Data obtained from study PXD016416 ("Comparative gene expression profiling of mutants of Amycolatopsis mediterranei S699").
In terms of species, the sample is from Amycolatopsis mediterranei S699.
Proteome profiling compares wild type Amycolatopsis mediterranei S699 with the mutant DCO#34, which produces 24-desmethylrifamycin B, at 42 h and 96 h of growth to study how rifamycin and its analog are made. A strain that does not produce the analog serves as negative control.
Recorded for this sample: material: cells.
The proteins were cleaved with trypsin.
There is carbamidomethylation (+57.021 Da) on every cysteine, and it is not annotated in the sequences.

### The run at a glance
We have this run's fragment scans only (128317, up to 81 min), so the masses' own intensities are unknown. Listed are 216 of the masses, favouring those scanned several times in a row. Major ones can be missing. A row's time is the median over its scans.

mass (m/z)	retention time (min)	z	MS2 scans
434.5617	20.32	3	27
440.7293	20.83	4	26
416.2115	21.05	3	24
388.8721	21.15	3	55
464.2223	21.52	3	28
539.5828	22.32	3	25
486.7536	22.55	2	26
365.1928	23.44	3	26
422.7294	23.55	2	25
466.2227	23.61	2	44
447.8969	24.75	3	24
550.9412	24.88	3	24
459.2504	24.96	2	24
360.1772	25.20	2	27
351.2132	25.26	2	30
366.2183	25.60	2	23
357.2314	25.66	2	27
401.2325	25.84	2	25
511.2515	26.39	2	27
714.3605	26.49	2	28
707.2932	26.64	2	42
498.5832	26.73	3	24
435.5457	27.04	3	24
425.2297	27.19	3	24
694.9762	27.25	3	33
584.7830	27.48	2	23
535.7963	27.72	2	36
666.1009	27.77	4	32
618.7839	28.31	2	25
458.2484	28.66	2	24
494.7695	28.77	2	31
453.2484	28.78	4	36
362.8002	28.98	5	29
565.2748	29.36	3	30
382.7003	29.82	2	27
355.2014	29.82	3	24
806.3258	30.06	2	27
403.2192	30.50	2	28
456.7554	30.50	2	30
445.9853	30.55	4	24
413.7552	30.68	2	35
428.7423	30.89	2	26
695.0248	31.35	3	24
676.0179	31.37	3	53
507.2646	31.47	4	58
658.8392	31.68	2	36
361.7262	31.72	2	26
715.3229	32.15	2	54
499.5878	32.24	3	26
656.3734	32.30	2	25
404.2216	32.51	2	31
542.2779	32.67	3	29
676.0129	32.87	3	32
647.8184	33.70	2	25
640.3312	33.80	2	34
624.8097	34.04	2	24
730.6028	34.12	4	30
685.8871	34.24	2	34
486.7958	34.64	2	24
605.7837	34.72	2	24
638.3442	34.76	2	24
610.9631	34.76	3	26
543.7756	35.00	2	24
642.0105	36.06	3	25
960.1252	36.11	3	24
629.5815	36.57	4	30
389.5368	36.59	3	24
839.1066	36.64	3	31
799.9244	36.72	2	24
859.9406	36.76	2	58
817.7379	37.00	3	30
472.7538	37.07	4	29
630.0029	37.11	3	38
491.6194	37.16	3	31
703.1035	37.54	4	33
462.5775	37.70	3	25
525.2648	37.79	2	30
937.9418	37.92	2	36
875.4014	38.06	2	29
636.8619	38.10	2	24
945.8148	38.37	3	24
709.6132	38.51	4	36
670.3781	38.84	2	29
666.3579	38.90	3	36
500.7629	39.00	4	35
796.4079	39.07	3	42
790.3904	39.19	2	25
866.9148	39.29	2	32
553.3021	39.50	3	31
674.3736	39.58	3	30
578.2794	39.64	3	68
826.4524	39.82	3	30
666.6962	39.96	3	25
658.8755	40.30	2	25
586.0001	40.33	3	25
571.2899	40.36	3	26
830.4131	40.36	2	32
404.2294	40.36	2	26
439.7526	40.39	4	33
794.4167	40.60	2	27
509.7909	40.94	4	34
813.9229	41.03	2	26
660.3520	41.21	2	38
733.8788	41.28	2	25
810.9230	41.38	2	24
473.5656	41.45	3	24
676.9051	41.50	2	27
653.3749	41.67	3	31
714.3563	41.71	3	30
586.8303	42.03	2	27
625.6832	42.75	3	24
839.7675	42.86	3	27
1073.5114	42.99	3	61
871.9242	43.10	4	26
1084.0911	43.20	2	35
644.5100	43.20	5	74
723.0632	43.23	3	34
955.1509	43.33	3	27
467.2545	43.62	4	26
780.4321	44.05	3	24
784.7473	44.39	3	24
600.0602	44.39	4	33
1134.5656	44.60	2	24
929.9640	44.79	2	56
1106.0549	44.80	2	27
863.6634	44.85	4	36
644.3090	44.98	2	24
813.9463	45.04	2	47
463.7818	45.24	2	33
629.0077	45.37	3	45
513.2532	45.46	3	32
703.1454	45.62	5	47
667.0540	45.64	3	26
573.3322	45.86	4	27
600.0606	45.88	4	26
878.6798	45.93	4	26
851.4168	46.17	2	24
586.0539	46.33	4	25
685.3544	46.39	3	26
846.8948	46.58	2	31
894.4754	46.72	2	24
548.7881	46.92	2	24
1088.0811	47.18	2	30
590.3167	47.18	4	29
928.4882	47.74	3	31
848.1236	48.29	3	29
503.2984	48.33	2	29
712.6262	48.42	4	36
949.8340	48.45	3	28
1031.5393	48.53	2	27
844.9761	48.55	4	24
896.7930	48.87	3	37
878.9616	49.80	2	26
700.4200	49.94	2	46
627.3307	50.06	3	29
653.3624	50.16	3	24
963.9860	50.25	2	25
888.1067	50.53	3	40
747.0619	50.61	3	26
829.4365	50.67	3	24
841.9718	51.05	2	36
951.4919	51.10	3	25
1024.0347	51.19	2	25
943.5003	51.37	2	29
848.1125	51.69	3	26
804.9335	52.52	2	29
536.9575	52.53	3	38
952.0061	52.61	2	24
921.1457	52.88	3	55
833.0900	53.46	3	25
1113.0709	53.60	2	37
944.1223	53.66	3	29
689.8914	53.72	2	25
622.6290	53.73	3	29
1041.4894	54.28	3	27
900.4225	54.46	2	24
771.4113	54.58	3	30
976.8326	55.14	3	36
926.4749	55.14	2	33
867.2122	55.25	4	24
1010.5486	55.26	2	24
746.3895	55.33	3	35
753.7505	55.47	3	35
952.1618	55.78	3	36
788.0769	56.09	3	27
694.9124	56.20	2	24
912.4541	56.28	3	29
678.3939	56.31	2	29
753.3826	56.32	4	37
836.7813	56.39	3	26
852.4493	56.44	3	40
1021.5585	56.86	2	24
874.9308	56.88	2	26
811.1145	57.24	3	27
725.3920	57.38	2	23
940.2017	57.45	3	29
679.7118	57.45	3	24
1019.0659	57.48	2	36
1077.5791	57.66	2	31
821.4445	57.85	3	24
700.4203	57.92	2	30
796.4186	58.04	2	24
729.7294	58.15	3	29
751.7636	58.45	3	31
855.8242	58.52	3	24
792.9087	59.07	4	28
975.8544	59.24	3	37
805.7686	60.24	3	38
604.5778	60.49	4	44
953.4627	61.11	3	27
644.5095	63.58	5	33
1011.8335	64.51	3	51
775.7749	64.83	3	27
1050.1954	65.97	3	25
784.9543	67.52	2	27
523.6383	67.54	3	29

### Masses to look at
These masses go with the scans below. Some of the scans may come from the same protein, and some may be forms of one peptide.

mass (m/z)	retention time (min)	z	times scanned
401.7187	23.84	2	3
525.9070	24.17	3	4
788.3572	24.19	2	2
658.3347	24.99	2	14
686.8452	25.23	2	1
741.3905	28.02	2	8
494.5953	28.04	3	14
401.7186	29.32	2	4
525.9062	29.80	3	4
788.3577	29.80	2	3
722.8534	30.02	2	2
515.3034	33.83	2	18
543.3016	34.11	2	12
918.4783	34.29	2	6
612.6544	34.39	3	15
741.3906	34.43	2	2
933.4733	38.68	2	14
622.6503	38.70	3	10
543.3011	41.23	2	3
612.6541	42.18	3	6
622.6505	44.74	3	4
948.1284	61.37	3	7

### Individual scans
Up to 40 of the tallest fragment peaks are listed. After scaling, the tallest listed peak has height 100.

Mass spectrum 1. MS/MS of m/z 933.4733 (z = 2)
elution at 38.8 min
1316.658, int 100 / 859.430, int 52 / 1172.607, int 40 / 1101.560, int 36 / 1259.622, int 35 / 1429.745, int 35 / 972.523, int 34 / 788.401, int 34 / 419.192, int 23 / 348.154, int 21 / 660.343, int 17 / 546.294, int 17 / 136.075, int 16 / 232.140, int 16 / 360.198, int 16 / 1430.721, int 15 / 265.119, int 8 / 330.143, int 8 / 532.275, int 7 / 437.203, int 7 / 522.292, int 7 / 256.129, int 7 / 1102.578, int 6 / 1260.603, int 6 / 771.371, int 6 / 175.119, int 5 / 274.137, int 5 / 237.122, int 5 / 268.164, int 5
Peptide call: YTTALGSAELAQNSVQGR
P(correct): 99%
Ions assigned: 1316.658 -> y13 | 859.430 -> y8 | 1172.607 -> y11 | 1101.560 -> y10 | 1259.622 -> y12 | 1429.745 -> y14 | 972.523 -> y9 | 788.401 -> y7 | 419.192 -> b4-H2O | 348.154 -> b3-H2O | 660.343 -> y6 | 546.294 -> y5 | 136.075 -> imm(Y) | 232.140 -> y2 | 360.198 -> y3 | 265.119 -> b2 | 330.143 -> internal QNS | 532.275 -> b5-H2O | 437.203 -> b4 | 256.129 -> internal TTA-H2O | 771.371 -> y7-NH3 | 175.119 -> y1 | 274.137 -> internal TTA | 237.122 -> a2

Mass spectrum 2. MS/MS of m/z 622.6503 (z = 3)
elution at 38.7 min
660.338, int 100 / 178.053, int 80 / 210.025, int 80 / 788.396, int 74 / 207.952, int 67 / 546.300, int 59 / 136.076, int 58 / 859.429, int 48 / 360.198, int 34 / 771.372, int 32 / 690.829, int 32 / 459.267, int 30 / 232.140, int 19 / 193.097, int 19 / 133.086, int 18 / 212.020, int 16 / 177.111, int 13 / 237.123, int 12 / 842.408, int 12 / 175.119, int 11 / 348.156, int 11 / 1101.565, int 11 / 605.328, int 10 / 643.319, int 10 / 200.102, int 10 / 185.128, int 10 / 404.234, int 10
The same neutral mass as scan 1, in a different charge state and at about the same time. The peaks in common include that scan's y1, y2, y3, y5, y6, y7, y8 and y10.
Peptide call: YTTALGSAELAQNSVQGR
P(correct): 99%
Ions assigned: 660.338 -> y6 | 788.396 -> y7 | 546.300 -> y5 | 136.076 -> imm(Y) | 859.429 -> y8 | 360.198 -> y3 | 771.372 -> y7-NH3 | 459.267 -> y4 | 232.140 -> y2 | 237.123 -> a2 | 842.408 -> y8-NH3 | 175.119 -> y1 | 348.156 -> b3-H2O | 1101.565 -> y10 | 643.319 -> y6-NH3 | 200.102 -> internal AQ | 185.128 -> internal AL

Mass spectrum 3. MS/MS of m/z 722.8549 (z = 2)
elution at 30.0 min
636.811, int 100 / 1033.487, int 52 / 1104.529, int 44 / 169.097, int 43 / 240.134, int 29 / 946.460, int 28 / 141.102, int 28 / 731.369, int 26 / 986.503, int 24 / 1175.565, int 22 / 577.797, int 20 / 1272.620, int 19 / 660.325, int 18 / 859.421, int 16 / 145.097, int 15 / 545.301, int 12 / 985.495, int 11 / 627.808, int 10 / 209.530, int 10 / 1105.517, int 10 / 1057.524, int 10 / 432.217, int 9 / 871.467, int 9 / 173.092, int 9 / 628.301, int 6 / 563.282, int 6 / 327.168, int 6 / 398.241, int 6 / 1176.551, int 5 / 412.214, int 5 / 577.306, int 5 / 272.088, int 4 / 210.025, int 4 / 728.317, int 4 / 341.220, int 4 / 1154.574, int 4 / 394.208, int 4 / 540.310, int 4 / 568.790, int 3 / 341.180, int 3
Peptide call: TAPAASSQADIQRE
P(correct): 99%
Ions assigned: 636.811 -> y12²⁺ | 1033.487 -> y9 | 1104.529 -> y10 | 169.097 -> internal AP | 240.134 -> internal APA | 946.460 -> y8 | 141.102 -> internal AP-CO | 731.369 -> y6 | 1175.565 -> y11 | 1272.620 -> y12 | 660.325 -> y5 | 859.421 -> y7 | 145.097 -> a2 | 545.301 -> y4 | 627.808 -> y12-H2O²⁺ | 432.217 -> y3 | 173.092 -> b2 | 628.301 -> y12-NH3²⁺ | 327.168 -> internal PAAS | 412.214 -> b5 | 394.208 -> b5-H2O | 341.180 -> b4

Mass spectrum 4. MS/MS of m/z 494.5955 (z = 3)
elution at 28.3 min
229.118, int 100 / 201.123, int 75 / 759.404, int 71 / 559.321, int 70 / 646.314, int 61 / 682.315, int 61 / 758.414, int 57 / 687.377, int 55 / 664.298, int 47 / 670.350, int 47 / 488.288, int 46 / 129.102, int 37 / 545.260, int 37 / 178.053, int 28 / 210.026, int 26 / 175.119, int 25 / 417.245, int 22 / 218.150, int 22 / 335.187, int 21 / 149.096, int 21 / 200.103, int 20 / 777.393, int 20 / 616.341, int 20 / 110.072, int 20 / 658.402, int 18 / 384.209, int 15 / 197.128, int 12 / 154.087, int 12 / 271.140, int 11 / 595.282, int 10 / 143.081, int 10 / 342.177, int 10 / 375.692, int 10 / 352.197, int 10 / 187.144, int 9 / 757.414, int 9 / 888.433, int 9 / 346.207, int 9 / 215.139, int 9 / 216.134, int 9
Peptide call: TLHDQSLQAAAQAK
P(correct): 99%
Ions assigned: 201.123 -> y2-NH3 | 559.321 -> y6 | 682.315 -> b6 | 687.377 -> y7 | 664.298 -> b6-H2O | 670.350 -> y7-NH3 | 129.102 -> y1-H2O | 417.245 -> y4 | 218.150 -> y2 | 200.103 -> internal QA | 777.393 -> b7-H2O | 110.072 -> imm(H) | 197.128 -> b2-H2O | 271.140 -> internal QAA | 595.282 -> b5 | 143.081 -> internal AA | 342.177 -> internal QAAA | 352.197 -> b3 | 187.144 -> a2 | 346.207 -> y3 | 215.139 -> b2

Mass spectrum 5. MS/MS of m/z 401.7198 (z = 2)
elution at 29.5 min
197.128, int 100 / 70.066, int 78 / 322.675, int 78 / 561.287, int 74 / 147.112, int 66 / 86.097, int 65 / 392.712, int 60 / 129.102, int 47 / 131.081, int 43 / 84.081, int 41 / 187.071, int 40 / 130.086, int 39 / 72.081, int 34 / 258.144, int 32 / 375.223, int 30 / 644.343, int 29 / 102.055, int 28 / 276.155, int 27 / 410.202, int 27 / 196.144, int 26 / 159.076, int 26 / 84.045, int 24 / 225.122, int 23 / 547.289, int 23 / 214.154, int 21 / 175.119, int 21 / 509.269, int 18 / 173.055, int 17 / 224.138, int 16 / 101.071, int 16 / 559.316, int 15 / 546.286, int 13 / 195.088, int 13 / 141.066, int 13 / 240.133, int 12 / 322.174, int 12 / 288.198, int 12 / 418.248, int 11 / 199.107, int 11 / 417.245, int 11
Peptide call: QLGEVEK
P(correct): 98%
Ions assigned: 561.287 -> y5 | 147.112 -> y1 | 86.097 -> imm(L/I) | 392.712 -> parent-H2O²⁺ | 129.102 -> y1-H2O | 84.081 -> imm(K-NH3) | 187.071 -> internal GE | 130.086 -> y1-NH3 | 72.081 -> imm(V) | 258.144 -> y2-H2O | 375.223 -> y3 | 102.055 -> imm(E) | 276.155 -> y2 | 410.202 -> b4-H2O | 159.076 -> internal GE-CO | 84.045 -> imm(E-H2O) | 225.122 -> b2-NH3 | 214.154 -> a2 | 509.269 -> b5-H2O | 224.138 -> b2-H2O | 101.071 -> a1

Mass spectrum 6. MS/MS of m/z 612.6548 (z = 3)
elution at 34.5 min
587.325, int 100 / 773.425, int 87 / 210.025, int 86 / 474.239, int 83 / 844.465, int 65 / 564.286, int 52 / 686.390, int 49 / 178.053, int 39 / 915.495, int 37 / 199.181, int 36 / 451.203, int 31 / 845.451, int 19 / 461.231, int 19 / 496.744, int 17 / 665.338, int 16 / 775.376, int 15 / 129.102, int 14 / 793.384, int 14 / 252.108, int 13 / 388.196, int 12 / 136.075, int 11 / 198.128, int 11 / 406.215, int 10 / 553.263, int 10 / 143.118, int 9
Peptide call: NHQALTQQAASVIGNQR
P(correct): 99%
Ions assigned: 587.325 -> y5 | 773.425 -> y7 | 474.239 -> y4 | 844.465 -> y8 | 564.286 -> b5 | 686.390 -> y6 | 915.495 -> y9 | 451.203 -> b4 | 461.231 -> b8²⁺ | 496.744 -> b9²⁺ | 665.338 -> b6 | 775.376 -> b7-H2O | 793.384 -> b7 | 252.108 -> b2 | 388.196 -> b7-H2O²⁺

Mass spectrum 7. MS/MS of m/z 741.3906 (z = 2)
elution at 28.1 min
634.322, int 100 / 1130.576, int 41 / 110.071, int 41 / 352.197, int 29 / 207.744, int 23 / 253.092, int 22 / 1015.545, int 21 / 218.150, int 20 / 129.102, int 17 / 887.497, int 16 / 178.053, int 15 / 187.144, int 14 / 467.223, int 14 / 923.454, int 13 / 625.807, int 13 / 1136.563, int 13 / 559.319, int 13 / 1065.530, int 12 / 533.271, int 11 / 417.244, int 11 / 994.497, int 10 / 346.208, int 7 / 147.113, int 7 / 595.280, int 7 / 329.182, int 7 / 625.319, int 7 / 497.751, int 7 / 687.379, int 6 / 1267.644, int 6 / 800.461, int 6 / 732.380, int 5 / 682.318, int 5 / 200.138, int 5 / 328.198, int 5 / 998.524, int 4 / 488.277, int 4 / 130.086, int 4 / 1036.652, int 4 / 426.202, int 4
The same neutral mass as scan 4, in a different charge state and at about the same time. The peaks in common include scan 4's b3, b5, b6, y2, y3, y4, y6 and y7.
Peptide call: TLHDQSLQAAAQAK
P(correct): 99%
Ions assigned: 634.322 -> y12²⁺ | 1130.576 -> y11 | 110.071 -> imm(H) | 352.197 -> b3 | 253.092 -> internal HD | 1015.545 -> y10 | 218.150 -> y2 | 129.102 -> y1-H2O | 887.497 -> y9 | 187.144 -> a2 | 467.223 -> b4 | 923.454 -> b8 | 625.807 -> y12-NH3²⁺ | 1136.563 -> b11 | 559.319 -> y6 | 1065.530 -> b10 | 533.271 -> b10²⁺ | 417.244 -> y4 | 994.497 -> b9 | 346.208 -> y3 | 147.113 -> y1 | 595.280 -> b5 | 329.182 -> y3-NH3 | 625.319 -> y12-H2O²⁺ | 497.751 -> b9²⁺ | 687.379 -> y7 | 1267.644 -> y12 | 800.461 -> y8 | 732.380 -> parent-H2O²⁺ | 682.318 -> b6 | 200.138 -> y2-H2O | 328.198 -> y3-H2O | 998.524 -> y10-NH3 | 488.277 -> y5 | 130.086 -> y1-NH3

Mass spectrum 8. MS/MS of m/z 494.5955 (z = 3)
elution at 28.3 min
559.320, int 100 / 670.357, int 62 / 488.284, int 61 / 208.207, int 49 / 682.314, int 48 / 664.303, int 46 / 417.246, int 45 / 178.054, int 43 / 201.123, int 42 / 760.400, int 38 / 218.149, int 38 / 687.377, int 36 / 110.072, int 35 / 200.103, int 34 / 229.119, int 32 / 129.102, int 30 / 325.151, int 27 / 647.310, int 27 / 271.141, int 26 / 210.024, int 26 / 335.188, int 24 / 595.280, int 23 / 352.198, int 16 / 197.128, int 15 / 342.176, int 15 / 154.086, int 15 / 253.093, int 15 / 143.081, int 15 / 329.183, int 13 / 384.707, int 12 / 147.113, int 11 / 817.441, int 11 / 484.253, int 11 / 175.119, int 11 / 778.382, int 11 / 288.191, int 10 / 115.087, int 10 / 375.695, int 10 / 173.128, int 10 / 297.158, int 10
The same precursor as scan 4 and at about the same time. Recurring here: that scan's b3, b5, b6, y2, y4, y6 and y7.
Peptide call: TLHDQSLQAAAQAK
P(correct): 99%
Ions assigned: 559.320 -> y6 | 670.357 -> y7-NH3 | 488.284 -> y5 | 682.314 -> b6 | 664.303 -> b6-H2O | 417.246 -> y4 | 201.123 -> y2-NH3 | 218.149 -> y2 | 687.377 -> y7 | 110.072 -> imm(H) | 200.103 -> internal QA | 129.102 -> y1-H2O | 271.141 -> internal QAA | 595.280 -> b5 | 352.198 -> b3 | 197.128 -> b2-H2O | 342.176 -> internal QAAA | 253.093 -> internal HD | 143.081 -> internal AA | 329.183 -> y3-NH3 | 147.113 -> y1 | 778.382 -> b7-NH3 | 115.087 -> internal AA-CO

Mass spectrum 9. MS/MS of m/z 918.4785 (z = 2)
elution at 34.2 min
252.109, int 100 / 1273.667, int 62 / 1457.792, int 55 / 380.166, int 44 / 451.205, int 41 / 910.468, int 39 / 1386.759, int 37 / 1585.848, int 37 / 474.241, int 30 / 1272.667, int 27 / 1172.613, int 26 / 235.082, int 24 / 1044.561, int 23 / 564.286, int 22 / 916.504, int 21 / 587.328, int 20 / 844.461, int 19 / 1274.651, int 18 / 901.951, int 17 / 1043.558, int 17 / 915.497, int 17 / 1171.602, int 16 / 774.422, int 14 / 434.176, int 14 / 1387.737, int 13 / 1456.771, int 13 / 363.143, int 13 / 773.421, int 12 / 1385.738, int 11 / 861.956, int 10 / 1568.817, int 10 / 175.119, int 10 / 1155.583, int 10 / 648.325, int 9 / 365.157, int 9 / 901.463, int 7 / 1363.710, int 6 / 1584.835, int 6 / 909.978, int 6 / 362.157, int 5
Same neutral mass as scan 6, in a different charge state and at about the same time. Shared peaks include scan 6's b2, b4, b5, y4, y5, y7, y8 and y9.
Peptide call: NHQALTQQAASVIGNQR
P(correct): 99%
Ions assigned: 252.109 -> b2 | 380.166 -> b3 | 451.205 -> b4 | 474.241 -> y4 | 1272.667 -> y12 | 235.082 -> b2-NH3 | 564.286 -> b5 | 587.328 -> y5 | 844.461 -> y8 | 1043.558 -> y10 | 915.497 -> y9 | 1171.602 -> y11 | 434.176 -> b4-NH3 | 1456.771 -> y14 | 363.143 -> b3-NH3 | 773.421 -> y7 | 1385.738 -> y13 | 175.119 -> y1 | 1584.835 -> y15 | 909.978 -> parent-NH3²⁺ | 362.157 -> b3-H2O

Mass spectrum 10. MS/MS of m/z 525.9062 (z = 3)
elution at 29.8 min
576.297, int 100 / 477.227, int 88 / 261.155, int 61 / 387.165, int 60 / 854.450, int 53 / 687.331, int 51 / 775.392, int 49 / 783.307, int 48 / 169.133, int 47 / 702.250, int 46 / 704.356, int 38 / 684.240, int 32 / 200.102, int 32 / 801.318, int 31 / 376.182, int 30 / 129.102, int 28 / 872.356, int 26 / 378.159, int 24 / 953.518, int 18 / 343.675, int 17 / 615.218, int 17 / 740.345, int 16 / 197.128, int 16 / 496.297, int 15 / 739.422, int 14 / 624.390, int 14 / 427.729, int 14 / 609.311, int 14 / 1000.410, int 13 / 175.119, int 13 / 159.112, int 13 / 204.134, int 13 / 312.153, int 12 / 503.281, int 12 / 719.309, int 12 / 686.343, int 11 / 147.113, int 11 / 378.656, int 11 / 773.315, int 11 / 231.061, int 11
Peptide call: ASM(+15.99)HGDSVAQVTDGGK
P(correct): 99%
Ions assigned: 576.297 -> y6 | 477.227 -> y5 | 261.155 -> y3 | 687.331 -> y7-NH3 | 775.392 -> y8 | 783.307 -> b8-H2O | 702.250 -> b7 | 704.356 -> y7 | 684.240 -> b7-H2O | 200.102 -> internal AQ | 801.318 -> b8 | 376.182 -> y4 | 129.102 -> y1-H2O | 872.356 -> b9 | 343.675 -> y7-H2O²⁺ | 615.218 -> b6 | 1000.410 -> b10 | 204.134 -> y2 | 686.343 -> y7-H2O | 147.113 -> y1

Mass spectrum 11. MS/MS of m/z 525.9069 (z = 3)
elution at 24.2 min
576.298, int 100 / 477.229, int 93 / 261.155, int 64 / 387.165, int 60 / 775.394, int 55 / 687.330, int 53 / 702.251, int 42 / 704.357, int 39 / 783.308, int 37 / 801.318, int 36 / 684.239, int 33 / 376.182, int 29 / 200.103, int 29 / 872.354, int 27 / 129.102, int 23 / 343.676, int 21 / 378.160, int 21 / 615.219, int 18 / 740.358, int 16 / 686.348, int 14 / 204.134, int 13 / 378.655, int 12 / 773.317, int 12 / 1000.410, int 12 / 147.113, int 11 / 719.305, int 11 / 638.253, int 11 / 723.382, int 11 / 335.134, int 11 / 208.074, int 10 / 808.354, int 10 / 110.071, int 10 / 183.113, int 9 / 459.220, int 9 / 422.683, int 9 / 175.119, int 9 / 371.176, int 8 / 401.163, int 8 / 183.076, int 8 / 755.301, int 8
The same precursor as scan 10, but 6 min earlier. Recurring here: that scan's y1, y2, y3, y4, y5, y6, y7 and y8.
Peptide call: ASM(+15.99)HGDSVAQVTDGGK
P(correct): 99%
Ions assigned: 576.298 -> y6 | 477.229 -> y5 | 261.155 -> y3 | 775.394 -> y8 | 687.330 -> y7-NH3 | 702.251 -> b7 | 704.357 -> y7 | 783.308 -> b8-H2O | 801.318 -> b8 | 684.239 -> b7-H2O | 376.182 -> y4 | 200.103 -> internal AQ | 872.354 -> b9 | 129.102 -> y1-H2O | 343.676 -> y7-H2O²⁺ | 615.219 -> b6 | 686.348 -> y7-H2O | 204.134 -> y2 | 1000.410 -> b10 | 147.113 -> y1 | 638.253 -> b7-CH4SO | 808.354 -> b9-CH4SO | 110.071 -> imm(H) | 459.220 -> y5-H2O | 401.163 -> b8²⁺

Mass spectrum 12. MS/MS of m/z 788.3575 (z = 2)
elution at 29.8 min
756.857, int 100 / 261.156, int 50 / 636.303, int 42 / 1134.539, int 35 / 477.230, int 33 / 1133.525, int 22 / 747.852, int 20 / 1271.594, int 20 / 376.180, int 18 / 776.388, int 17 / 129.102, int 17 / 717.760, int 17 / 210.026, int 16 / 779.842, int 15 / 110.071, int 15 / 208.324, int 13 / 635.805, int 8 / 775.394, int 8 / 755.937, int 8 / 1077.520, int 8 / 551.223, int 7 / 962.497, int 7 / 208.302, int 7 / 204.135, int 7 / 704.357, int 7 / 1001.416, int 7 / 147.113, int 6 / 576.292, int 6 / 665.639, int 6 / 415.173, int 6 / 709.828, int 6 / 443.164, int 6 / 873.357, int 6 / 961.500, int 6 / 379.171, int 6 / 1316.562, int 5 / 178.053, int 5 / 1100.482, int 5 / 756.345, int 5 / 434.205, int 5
Same neutral mass as scan 11, in a different charge state, but 6 min later. Recurring here: that scan's y1, y2, y3, y4, y5, y6, y7 and y8.
Peptide call: ASM(+15.99)HGDSVAQVTDGGK
P(correct): 99%
Ions assigned: 261.156 -> y3 | 477.230 -> y5 | 1133.525 -> y12 | 376.180 -> y4 | 129.102 -> y1-H2O | 779.842 -> parent-NH3²⁺ | 110.071 -> imm(H) | 635.805 -> y13²⁺ | 775.394 -> y8 | 551.223 -> b6-CH4SO | 204.135 -> y2 | 704.357 -> y7 | 147.113 -> y1 | 576.292 -> y6 | 415.173 -> a4 | 443.164 -> b4 | 961.500 -> y10 | 379.171 -> b4-CH4SO

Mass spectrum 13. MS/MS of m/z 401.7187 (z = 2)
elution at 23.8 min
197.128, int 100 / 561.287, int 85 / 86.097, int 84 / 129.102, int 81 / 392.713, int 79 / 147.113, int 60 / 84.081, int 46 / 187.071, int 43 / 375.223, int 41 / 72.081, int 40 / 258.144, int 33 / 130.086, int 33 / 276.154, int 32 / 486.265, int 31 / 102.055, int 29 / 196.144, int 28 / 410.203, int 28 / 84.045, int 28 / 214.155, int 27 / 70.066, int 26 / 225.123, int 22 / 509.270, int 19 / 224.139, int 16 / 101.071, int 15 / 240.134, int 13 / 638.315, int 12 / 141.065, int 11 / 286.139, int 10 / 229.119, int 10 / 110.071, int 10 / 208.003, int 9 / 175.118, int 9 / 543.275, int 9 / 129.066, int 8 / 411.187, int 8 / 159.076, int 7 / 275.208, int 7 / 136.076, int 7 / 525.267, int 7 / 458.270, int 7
The same precursor as scan 5, but 6 min earlier. The peaks in common include that scan's y1, y2, y3 and y5.
Peptide call: QLGEVEK
P(correct): 99%
Ions assigned: 561.287 -> y5 | 86.097 -> imm(L/I) | 129.102 -> y1-H2O | 392.713 -> parent-H2O²⁺ | 147.113 -> y1 | 84.081 -> imm(K-NH3) | 187.071 -> internal GE | 375.223 -> y3 | 72.081 -> imm(V) | 258.144 -> y2-H2O | 130.086 -> y1-NH3 | 276.154 -> y2 | 486.265 -> y4-H2O | 102.055 -> imm(E) | 410.203 -> b4-H2O | 84.045 -> imm(E-H2O) | 214.155 -> a2 | 225.123 -> b2-NH3 | 509.270 -> b5-H2O | 224.139 -> b2-H2O | 101.071 -> a1 | 638.315 -> b6-H2O | 286.139 -> internal GEV | 229.119 -> internal EV | 543.275 -> y5-H2O | 411.187 -> b4-NH3 | 159.076 -> internal GE-CO

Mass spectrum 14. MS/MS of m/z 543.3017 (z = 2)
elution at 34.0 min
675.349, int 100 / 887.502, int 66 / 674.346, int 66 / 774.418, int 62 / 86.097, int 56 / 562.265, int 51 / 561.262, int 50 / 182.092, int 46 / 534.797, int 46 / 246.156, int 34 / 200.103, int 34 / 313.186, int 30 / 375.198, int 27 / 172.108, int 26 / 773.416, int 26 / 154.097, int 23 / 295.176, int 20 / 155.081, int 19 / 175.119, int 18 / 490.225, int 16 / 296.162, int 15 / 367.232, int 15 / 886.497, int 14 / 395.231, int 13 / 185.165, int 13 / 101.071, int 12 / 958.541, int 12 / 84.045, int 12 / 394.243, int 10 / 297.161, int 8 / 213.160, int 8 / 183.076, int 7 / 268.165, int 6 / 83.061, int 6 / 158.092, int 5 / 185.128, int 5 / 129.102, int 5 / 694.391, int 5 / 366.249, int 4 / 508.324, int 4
Peptide call: QALVLADEAR
P(correct): 99%
Ions assigned: 674.346 -> y6 | 86.097 -> imm(L/I) | 561.262 -> y5 | 182.092 -> b2-H2O | 246.156 -> y2 | 200.103 -> b2 | 313.186 -> b3 | 375.198 -> y3 | 172.108 -> a2 | 773.416 -> y7 | 295.176 -> b3-H2O | 175.119 -> y1 | 490.225 -> y4 | 296.162 -> b3-NH3 | 886.497 -> y8 | 395.231 -> b4-NH3 | 185.165 -> internal LV-CO | 101.071 -> a1 | 84.045 -> imm(E-H2O) | 394.243 -> b4-H2O | 213.160 -> internal LV | 183.076 -> b2-NH3 | 158.092 -> y1-NH3 | 185.128 -> internal AL

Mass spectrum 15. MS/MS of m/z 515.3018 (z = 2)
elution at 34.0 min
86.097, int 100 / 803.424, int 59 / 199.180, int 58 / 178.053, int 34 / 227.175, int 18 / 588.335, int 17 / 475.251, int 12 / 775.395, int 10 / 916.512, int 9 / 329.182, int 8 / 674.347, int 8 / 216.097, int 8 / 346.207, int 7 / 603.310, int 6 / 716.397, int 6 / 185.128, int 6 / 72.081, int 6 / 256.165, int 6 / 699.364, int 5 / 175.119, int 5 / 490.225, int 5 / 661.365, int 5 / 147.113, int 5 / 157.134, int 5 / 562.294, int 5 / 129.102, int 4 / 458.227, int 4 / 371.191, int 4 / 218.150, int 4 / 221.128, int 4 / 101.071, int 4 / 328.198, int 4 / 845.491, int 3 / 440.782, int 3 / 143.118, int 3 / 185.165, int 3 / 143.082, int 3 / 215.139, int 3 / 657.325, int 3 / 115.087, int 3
Peptide call: LLSQLEQAK
P(correct): 99%
Ions assigned: 86.097 -> imm(L/I) | 803.424 -> y7 | 199.180 -> a2 | 227.175 -> b2 | 588.335 -> y5 | 475.251 -> y4 | 916.512 -> y8 | 329.182 -> y3-NH3 | 216.097 -> internal SQ | 346.207 -> y3 | 716.397 -> y6 | 699.364 -> y6-NH3 | 147.113 -> y1 | 129.102 -> y1-H2O | 458.227 -> y4-NH3 | 371.191 -> internal QLE | 218.150 -> y2 | 101.071 -> imm(Q) | 328.198 -> y3-H2O
Another precursor seems to contribute: AALTAIAEDR/2 at m/z 515.78, with 143.082 -> b2 | 175.119 -> y1 | 256.165 -> b3 | 490.225 -> y4 | 603.310 -> y5 | 674.347 -> y6 | 775.395 -> y7

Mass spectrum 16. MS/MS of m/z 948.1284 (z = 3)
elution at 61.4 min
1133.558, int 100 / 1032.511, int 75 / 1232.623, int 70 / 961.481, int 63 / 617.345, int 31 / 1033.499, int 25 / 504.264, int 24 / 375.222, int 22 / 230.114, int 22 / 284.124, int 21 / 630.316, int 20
Peptide call: ATEFENAAESFATQLVTAEQSIEDLK
P(correct): 90%
Ions assigned: 1133.558 -> y10 | 1032.511 -> y9 | 1232.623 -> y11 | 961.481 -> y8 | 617.345 -> y5 | 504.264 -> y4 | 375.222 -> y3 | 230.114 -> internal TQ | 284.124 -> b3-H2O

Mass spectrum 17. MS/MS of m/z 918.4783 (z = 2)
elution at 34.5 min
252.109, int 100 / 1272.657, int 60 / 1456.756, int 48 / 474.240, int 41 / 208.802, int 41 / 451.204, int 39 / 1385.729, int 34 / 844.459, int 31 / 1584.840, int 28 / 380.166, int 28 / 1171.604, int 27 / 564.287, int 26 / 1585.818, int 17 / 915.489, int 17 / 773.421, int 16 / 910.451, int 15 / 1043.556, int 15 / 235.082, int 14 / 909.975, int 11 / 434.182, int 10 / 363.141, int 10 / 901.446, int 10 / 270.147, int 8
The same precursor as scan 9 and at about the same time. Shared peaks include scan 9's y7, y8, y9, y10, y11, y12, y13 and y15.
Peptide call: NHQALTQQAASVIGNQR
P(correct): 99%
Ions assigned: 252.109 -> b2 | 1272.657 -> y12 | 474.240 -> y4 | 451.204 -> b4 | 1385.729 -> y13 | 844.459 -> y8 | 1584.840 -> y15 | 380.166 -> b3 | 1171.604 -> y11 | 564.287 -> b5 | 915.489 -> y9 | 773.421 -> y7 | 1043.556 -> y10 | 235.082 -> b2-NH3 | 909.975 -> parent-NH3²⁺ | 434.182 -> b4-NH3 | 363.141 -> b3-NH3

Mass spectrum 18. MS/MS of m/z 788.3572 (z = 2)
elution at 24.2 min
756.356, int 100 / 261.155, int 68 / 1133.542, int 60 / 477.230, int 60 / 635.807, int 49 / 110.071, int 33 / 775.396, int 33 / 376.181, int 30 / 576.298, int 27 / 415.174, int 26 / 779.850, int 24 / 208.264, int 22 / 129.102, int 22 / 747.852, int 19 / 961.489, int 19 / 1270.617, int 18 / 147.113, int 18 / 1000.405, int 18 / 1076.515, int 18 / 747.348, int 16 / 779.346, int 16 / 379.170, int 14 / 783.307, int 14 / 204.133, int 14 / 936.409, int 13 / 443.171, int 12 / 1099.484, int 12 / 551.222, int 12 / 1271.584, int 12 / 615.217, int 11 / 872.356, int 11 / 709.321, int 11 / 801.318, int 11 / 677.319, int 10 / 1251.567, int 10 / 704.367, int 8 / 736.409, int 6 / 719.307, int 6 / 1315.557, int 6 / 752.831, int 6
The same precursor as scan 12, but 6 min earlier. The peaks in common include scan 12's y3, y4, y5, y6, y8, y10, y12 and y13²⁺.
Peptide call: ASM(+15.99)HGDSVAQVTDGGK
P(correct): 99%
Ions assigned: 756.356 -> parent-CH4SO²⁺ | 261.155 -> y3 | 1133.542 -> y12 | 477.230 -> y5 | 635.807 -> y13²⁺ | 110.071 -> imm(H) | 775.396 -> y8 | 376.181 -> y4 | 576.298 -> y6 | 415.174 -> a4 | 779.850 -> parent-NH3²⁺ | 129.102 -> y1-H2O | 961.489 -> y10 | 147.113 -> y1 | 1000.405 -> b10 | 1076.515 -> y11 | 779.346 -> parent-H2O²⁺ | 379.170 -> b4-CH4SO | 783.307 -> b8-H2O | 204.133 -> y2 | 936.409 -> b10-CH4SO | 443.171 -> b4 | 1099.484 -> b11 | 551.222 -> b6-CH4SO | 615.217 -> b6 | 872.356 -> b9 | 709.321 -> y14²⁺ | 801.318 -> b8 | 677.319 -> y14-CH4SO²⁺ | 1315.557 -> b13 | 752.831 -> y15²⁺

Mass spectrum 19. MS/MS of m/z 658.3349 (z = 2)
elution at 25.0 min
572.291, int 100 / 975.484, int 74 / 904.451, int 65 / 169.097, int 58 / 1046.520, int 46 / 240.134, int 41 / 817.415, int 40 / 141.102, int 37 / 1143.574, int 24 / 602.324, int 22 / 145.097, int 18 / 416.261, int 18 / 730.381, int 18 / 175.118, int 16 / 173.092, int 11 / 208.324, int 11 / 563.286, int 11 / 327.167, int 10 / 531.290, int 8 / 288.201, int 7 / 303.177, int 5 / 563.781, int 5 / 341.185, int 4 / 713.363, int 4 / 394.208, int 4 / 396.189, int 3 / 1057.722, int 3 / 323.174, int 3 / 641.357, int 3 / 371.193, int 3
Against scan 3, the neutral mass is about 129.04 Da lighter. Recurring here: scan 3's b2 and b4. Moved by the same mass: that scan's y3 to 303.177 (y2 here), y4 to 416.261 (y3 here), y5 to 531.290 (y4 here), y6 to 602.324 (y5 here), y7 to 730.381 (y6 here).
Peptide call: TAPAASSQADIQR
P(correct): 99%
Ions assigned: 572.291 -> y11²⁺ | 975.484 -> y9 | 904.451 -> y8 | 169.097 -> internal AP | 1046.520 -> y10 | 240.134 -> internal APA | 817.415 -> y7 | 141.102 -> internal AP-CO | 1143.574 -> y11 | 602.324 -> y5 | 145.097 -> a2 | 416.261 -> y3 | 730.381 -> y6 | 175.118 -> y1 | 173.092 -> b2 | 563.286 -> y11-H2O²⁺ | 327.167 -> internal PAAS | 531.290 -> y4 | 303.177 -> y2 | 563.781 -> y11-NH3²⁺ | 341.185 -> b4 | 713.363 -> y6-NH3 | 394.208 -> b5-H2O | 323.174 -> b4-H2O

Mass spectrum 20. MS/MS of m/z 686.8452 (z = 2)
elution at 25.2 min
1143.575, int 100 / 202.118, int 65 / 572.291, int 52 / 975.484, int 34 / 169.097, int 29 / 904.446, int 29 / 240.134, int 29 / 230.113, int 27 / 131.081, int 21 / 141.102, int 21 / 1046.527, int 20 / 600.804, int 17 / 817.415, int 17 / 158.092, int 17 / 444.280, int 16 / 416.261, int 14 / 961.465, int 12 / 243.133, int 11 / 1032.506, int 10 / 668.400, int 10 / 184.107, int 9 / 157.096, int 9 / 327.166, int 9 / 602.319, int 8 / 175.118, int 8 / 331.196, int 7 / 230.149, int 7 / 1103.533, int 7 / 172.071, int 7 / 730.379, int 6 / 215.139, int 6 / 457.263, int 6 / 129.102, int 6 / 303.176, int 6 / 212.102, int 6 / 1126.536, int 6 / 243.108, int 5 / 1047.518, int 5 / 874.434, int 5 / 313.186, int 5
Peptide call: no reliable match

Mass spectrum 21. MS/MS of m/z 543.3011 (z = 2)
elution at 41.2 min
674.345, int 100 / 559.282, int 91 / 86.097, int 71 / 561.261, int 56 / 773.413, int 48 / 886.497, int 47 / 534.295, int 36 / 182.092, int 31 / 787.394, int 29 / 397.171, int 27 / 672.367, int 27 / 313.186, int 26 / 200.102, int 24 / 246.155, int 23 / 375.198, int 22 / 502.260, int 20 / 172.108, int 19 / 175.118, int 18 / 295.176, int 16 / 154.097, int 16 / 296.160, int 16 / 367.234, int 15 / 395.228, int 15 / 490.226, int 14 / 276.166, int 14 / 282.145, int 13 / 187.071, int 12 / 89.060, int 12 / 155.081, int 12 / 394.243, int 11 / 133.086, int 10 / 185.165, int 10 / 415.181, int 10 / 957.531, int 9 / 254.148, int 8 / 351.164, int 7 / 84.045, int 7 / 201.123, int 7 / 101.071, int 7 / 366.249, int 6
The same precursor as scan 14, but 7 min later. The peaks in common include scan 14's y1, y2, y3, y4, y5, y6, y7 and y8.
Peptide call: QALVLADEAR
P(correct): 99%
Ions assigned: 674.345 -> y6 | 86.097 -> imm(L/I) | 561.261 -> y5 | 773.413 -> y7 | 886.497 -> y8 | 534.295 -> parent-H2O²⁺ | 182.092 -> b2-H2O | 313.186 -> b3 | 200.102 -> b2 | 246.155 -> y2 | 375.198 -> y3 | 172.108 -> a2 | 175.118 -> y1 | 295.176 -> b3-H2O | 296.160 -> b3-NH3 | 395.228 -> b4-NH3 | 490.226 -> y4 | 394.243 -> b4-H2O | 957.531 -> y9 | 84.045 -> imm(E-H2O) | 101.071 -> a1
Another precursor seems to contribute: EGLDIGPETR/2 at m/z 543.77, with 187.071 -> b2 | 276.166 -> y2 | 415.181 -> b4 | 502.260 -> y4 | 559.282 -> y5 | 672.367 -> y6 | 787.394 -> y7

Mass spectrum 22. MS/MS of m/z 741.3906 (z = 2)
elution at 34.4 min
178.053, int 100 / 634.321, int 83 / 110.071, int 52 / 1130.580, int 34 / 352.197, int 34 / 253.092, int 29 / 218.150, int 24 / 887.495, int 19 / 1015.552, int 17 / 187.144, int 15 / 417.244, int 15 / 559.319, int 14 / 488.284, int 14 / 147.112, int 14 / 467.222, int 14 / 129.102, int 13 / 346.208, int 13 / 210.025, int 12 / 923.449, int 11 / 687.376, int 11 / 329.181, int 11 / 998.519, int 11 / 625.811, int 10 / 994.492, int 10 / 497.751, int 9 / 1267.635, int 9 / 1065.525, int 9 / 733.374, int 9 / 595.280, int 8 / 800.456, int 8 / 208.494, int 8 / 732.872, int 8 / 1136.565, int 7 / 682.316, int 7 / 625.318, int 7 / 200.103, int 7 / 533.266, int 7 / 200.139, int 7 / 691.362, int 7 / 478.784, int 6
The same precursor as scan 7, but 6 min later. Recurring here: scan 7's y6, y7, y8, y9, y10, y11, y12 and y12²⁺.
Peptide call: TLHDQSLQAAAQAK
P(correct): 99%
Ions assigned: 634.321 -> y12²⁺ | 110.071 -> imm(H) | 1130.580 -> y11 | 352.197 -> b3 | 253.092 -> internal HD | 218.150 -> y2 | 887.495 -> y9 | 1015.552 -> y10 | 187.144 -> a2 | 417.244 -> y4 | 559.319 -> y6 | 488.284 -> y5 | 147.112 -> y1 | 467.222 -> b4 | 129.102 -> y1-H2O | 346.208 -> y3 | 923.449 -> b8 | 687.376 -> y7 | 329.181 -> y3-NH3 | 998.519 -> y10-NH3 | 625.811 -> y12-NH3²⁺ | 994.492 -> b9 | 497.751 -> b9²⁺ | 1267.635 -> y12 | 1065.525 -> b10 | 733.374 -> parent-NH3²⁺+i | 595.280 -> b5 | 800.456 -> y8 | 732.872 -> parent-NH3²⁺ | 1136.565 -> b11 | 682.316 -> b6 | 625.318 -> y12-H2O²⁺ | 200.103 -> internal QA | 533.266 -> b10²⁺ | 200.139 -> y2-H2O

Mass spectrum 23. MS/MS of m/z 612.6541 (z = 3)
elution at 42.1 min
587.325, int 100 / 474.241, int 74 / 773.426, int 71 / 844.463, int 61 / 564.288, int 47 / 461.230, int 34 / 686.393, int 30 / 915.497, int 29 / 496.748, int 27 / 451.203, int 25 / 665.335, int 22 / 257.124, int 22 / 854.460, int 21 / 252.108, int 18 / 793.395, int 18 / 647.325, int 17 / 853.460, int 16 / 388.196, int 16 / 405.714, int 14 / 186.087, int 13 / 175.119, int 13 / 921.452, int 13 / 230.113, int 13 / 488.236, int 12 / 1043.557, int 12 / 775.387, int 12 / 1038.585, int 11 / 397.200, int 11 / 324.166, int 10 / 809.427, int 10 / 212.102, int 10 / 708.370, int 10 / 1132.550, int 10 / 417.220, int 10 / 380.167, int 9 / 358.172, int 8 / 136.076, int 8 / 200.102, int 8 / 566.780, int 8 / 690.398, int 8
Same neutral mass as scan 17, at another charge, but 8 min later. Recurring here: that scan's b3, b4, b5, y4, y7, y8, y9 and y10.
Peptide call: NHQALTQQAASVIGNQR
P(correct): 99%
Ions assigned: 587.325 -> y5 | 474.241 -> y4 | 773.426 -> y7 | 844.463 -> y8 | 564.288 -> b5 | 461.230 -> b8²⁺ | 686.393 -> y6 | 915.497 -> y9 | 496.748 -> b9²⁺ | 451.203 -> b4 | 665.335 -> b6 | 257.124 -> internal QQ | 252.108 -> b2 | 793.395 -> b7 | 647.325 -> b6-H2O | 388.196 -> b7-H2O²⁺ | 175.119 -> y1 | 921.452 -> b8 | 230.113 -> internal TQ | 488.236 -> b9-NH3²⁺ | 1043.557 -> y10 | 775.387 -> b7-H2O | 397.200 -> b7²⁺ | 324.166 -> b6-H2O²⁺ | 212.102 -> internal TQ-H2O | 1132.550 -> b11-H2O | 417.220 -> y3 | 380.167 -> b3 | 358.172 -> internal TQQ | 200.102 -> internal QA | 566.780 -> b11-H2O²⁺

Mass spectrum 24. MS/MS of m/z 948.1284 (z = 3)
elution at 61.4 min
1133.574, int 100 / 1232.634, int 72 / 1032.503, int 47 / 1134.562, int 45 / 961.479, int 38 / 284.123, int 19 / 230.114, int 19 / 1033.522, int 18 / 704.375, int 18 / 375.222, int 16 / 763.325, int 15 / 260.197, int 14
Same precursor as scan 16 and at about the same time. Recurring here: that scan's y3, y8, y9, y10 and y11.
Peptide call: ATEFENAAESFATQLVTAEQSIEDLK
P(correct): 90%
Ions assigned: 1133.574 -> y10 | 1232.634 -> y11 | 1032.503 -> y9 | 961.479 -> y8 | 284.123 -> b3-H2O | 230.114 -> internal TQ | 704.375 -> y6 | 375.222 -> y3 | 763.325 -> b7 | 260.197 -> y2

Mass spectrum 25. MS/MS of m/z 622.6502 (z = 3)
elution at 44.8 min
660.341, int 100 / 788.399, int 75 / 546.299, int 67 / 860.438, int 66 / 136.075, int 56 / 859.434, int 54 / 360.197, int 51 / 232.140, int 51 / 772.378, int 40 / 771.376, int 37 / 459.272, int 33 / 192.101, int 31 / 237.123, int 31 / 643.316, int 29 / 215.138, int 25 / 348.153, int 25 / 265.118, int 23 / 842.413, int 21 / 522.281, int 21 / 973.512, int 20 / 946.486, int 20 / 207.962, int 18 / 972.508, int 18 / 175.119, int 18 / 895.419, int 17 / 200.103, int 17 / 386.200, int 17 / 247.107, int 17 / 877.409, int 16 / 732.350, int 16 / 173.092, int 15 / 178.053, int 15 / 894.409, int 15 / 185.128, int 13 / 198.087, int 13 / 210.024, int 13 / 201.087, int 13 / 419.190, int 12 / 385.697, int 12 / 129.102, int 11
The same precursor as scan 2, but 6 min later. Recurring here: scan 2's y1, y2, y3, y4, y5, y6, y7 and y8.
Peptide call: YTTALGSAELAQNSVQGR
P(correct): 99%
Ions assigned: 660.341 -> y6 | 788.399 -> y7 | 546.299 -> y5 | 136.075 -> imm(Y) | 859.434 -> y8 | 360.197 -> y3 | 232.140 -> y2 | 771.376 -> y7-NH3 | 459.272 -> y4 | 237.123 -> a2 | 643.316 -> y6-NH3 | 348.153 -> b3-H2O | 265.118 -> b2 | 842.413 -> y8-NH3 | 175.119 -> y1 | 200.103 -> internal AQ | 247.107 -> b2-H2O | 173.092 -> internal TA | 894.409 -> b9 | 185.128 -> internal AL | 201.087 -> internal AE | 419.190 -> b4-H2O | 385.697 -> y7-H2O²⁺

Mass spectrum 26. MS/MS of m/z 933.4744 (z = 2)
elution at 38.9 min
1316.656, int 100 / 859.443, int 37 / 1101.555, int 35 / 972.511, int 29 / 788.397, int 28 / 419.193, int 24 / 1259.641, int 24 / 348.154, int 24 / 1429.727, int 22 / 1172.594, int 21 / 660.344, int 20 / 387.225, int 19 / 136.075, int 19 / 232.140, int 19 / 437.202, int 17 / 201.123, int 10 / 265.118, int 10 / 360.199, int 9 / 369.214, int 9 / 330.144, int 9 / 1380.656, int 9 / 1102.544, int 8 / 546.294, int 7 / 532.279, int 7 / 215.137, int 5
The same precursor as scan 1 and at about the same time. The peaks in common include scan 1's y7, y8, y9, y10, y11, y12, y13 and y14.
Peptide call: YTTALGSAELAQNSVQGR
P(correct): 99%
Ions assigned: 1316.656 -> y13 | 859.443 -> y8 | 1101.555 -> y10 | 972.511 -> y9 | 788.397 -> y7 | 419.193 -> b4-H2O | 1259.641 -> y12 | 348.154 -> b3-H2O | 1429.727 -> y14 | 1172.594 -> y11 | 660.344 -> y6 | 387.225 -> internal TTAL | 136.075 -> imm(Y) | 232.140 -> y2 | 437.202 -> b4 | 265.118 -> b2 | 360.199 -> y3 | 546.294 -> y5 | 532.279 -> b5-H2O

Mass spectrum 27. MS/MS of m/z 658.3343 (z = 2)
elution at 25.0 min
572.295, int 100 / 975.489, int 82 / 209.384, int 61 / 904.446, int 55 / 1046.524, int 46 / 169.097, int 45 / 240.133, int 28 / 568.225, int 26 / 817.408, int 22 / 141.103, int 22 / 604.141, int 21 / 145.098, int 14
Same precursor as scan 19 and at about the same time. Recurring here: that scan's y7, y8, y9, y10 and y11²⁺.
Peptide call: TAPAASSQADIQR
P(correct): 90%
Ions assigned: 572.295 -> y11²⁺ | 975.489 -> y9 | 904.446 -> y8 | 1046.524 -> y10 | 169.097 -> internal AP | 240.133 -> internal APA | 817.408 -> y7 | 141.103 -> internal AP-CO | 145.098 -> a2

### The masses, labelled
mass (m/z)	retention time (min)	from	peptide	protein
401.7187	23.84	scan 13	QLGEVEK	Phage shock protein A (A0A9R0P280)
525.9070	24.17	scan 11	ASM(+15.99)HGDSVAQVTDGGK	Phage shock protein A (A0A9R0P280)
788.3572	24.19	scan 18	ASM(+15.99)HGDSVAQVTDGGK	Phage shock protein A (A0A9R0P280)
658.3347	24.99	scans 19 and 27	TAPAASSQADIQR	Phage shock protein A (A0A9R0P280)
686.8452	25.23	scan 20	unlabelled	-
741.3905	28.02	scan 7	TLHDQSLQAAAQAK	Phage shock protein A (A0A9R0P280)
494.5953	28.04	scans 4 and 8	TLHDQSLQAAAQAK	Phage shock protein A (A0A9R0P280)
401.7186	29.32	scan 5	QLGEVEK	Phage shock protein A (A0A9R0P280)
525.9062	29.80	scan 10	ASM(+15.99)HGDSVAQVTDGGK	Phage shock protein A (A0A9R0P280)
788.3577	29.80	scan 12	ASM(+15.99)HGDSVAQVTDGGK	Phage shock protein A (A0A9R0P280)
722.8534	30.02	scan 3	TAPAASSQADIQRE	Phage shock protein A (A0A9R0P280)
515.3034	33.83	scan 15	LLSQLEQAK	Phage shock protein A (A0A9R0P280)
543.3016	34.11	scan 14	QALVLADEAR	Phage shock protein A (A0A9R0P280)
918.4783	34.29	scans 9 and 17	NHQALTQQAASVIGNQR	Phage shock protein A (A0A9R0P280)
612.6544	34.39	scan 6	NHQALTQQAASVIGNQR	Phage shock protein A (A0A9R0P280)
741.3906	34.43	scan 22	TLHDQSLQAAAQAK	Phage shock protein A (A0A9R0P280)
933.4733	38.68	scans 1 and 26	YTTALGSAELAQNSVQGR	Phage shock protein A (A0A9R0P280)
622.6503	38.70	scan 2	YTTALGSAELAQNSVQGR	Phage shock protein A (A0A9R0P280)
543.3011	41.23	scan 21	QALVLADEAR	Phage shock protein A (A0A9R0P280)
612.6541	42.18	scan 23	NHQALTQQAASVIGNQR	Phage shock protein A (A0A9R0P280)
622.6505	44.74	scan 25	YTTALGSAELAQNSVQGR	Phage shock protein A (A0A9R0P280)
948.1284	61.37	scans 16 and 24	ATEFENAAESFATQLVTAEQSIEDLK	Phage shock protein A (A0A9R0P280)

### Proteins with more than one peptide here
- Scans 1, 2, 3, 4, 5, 6, 7, 8, 9, 10, 11, 12, 13, 14, 15, 16, 17, 18, 19, 21, 22, 23, 24, 25, 26 and 27: 10 peptides of Phage shock protein A (RAM_32210, A0A9R0P280). These scans cover residues 40-56, 65-71, 78-87, 95-134, 154-162, 197-214 and 236-265 of its 279 residues.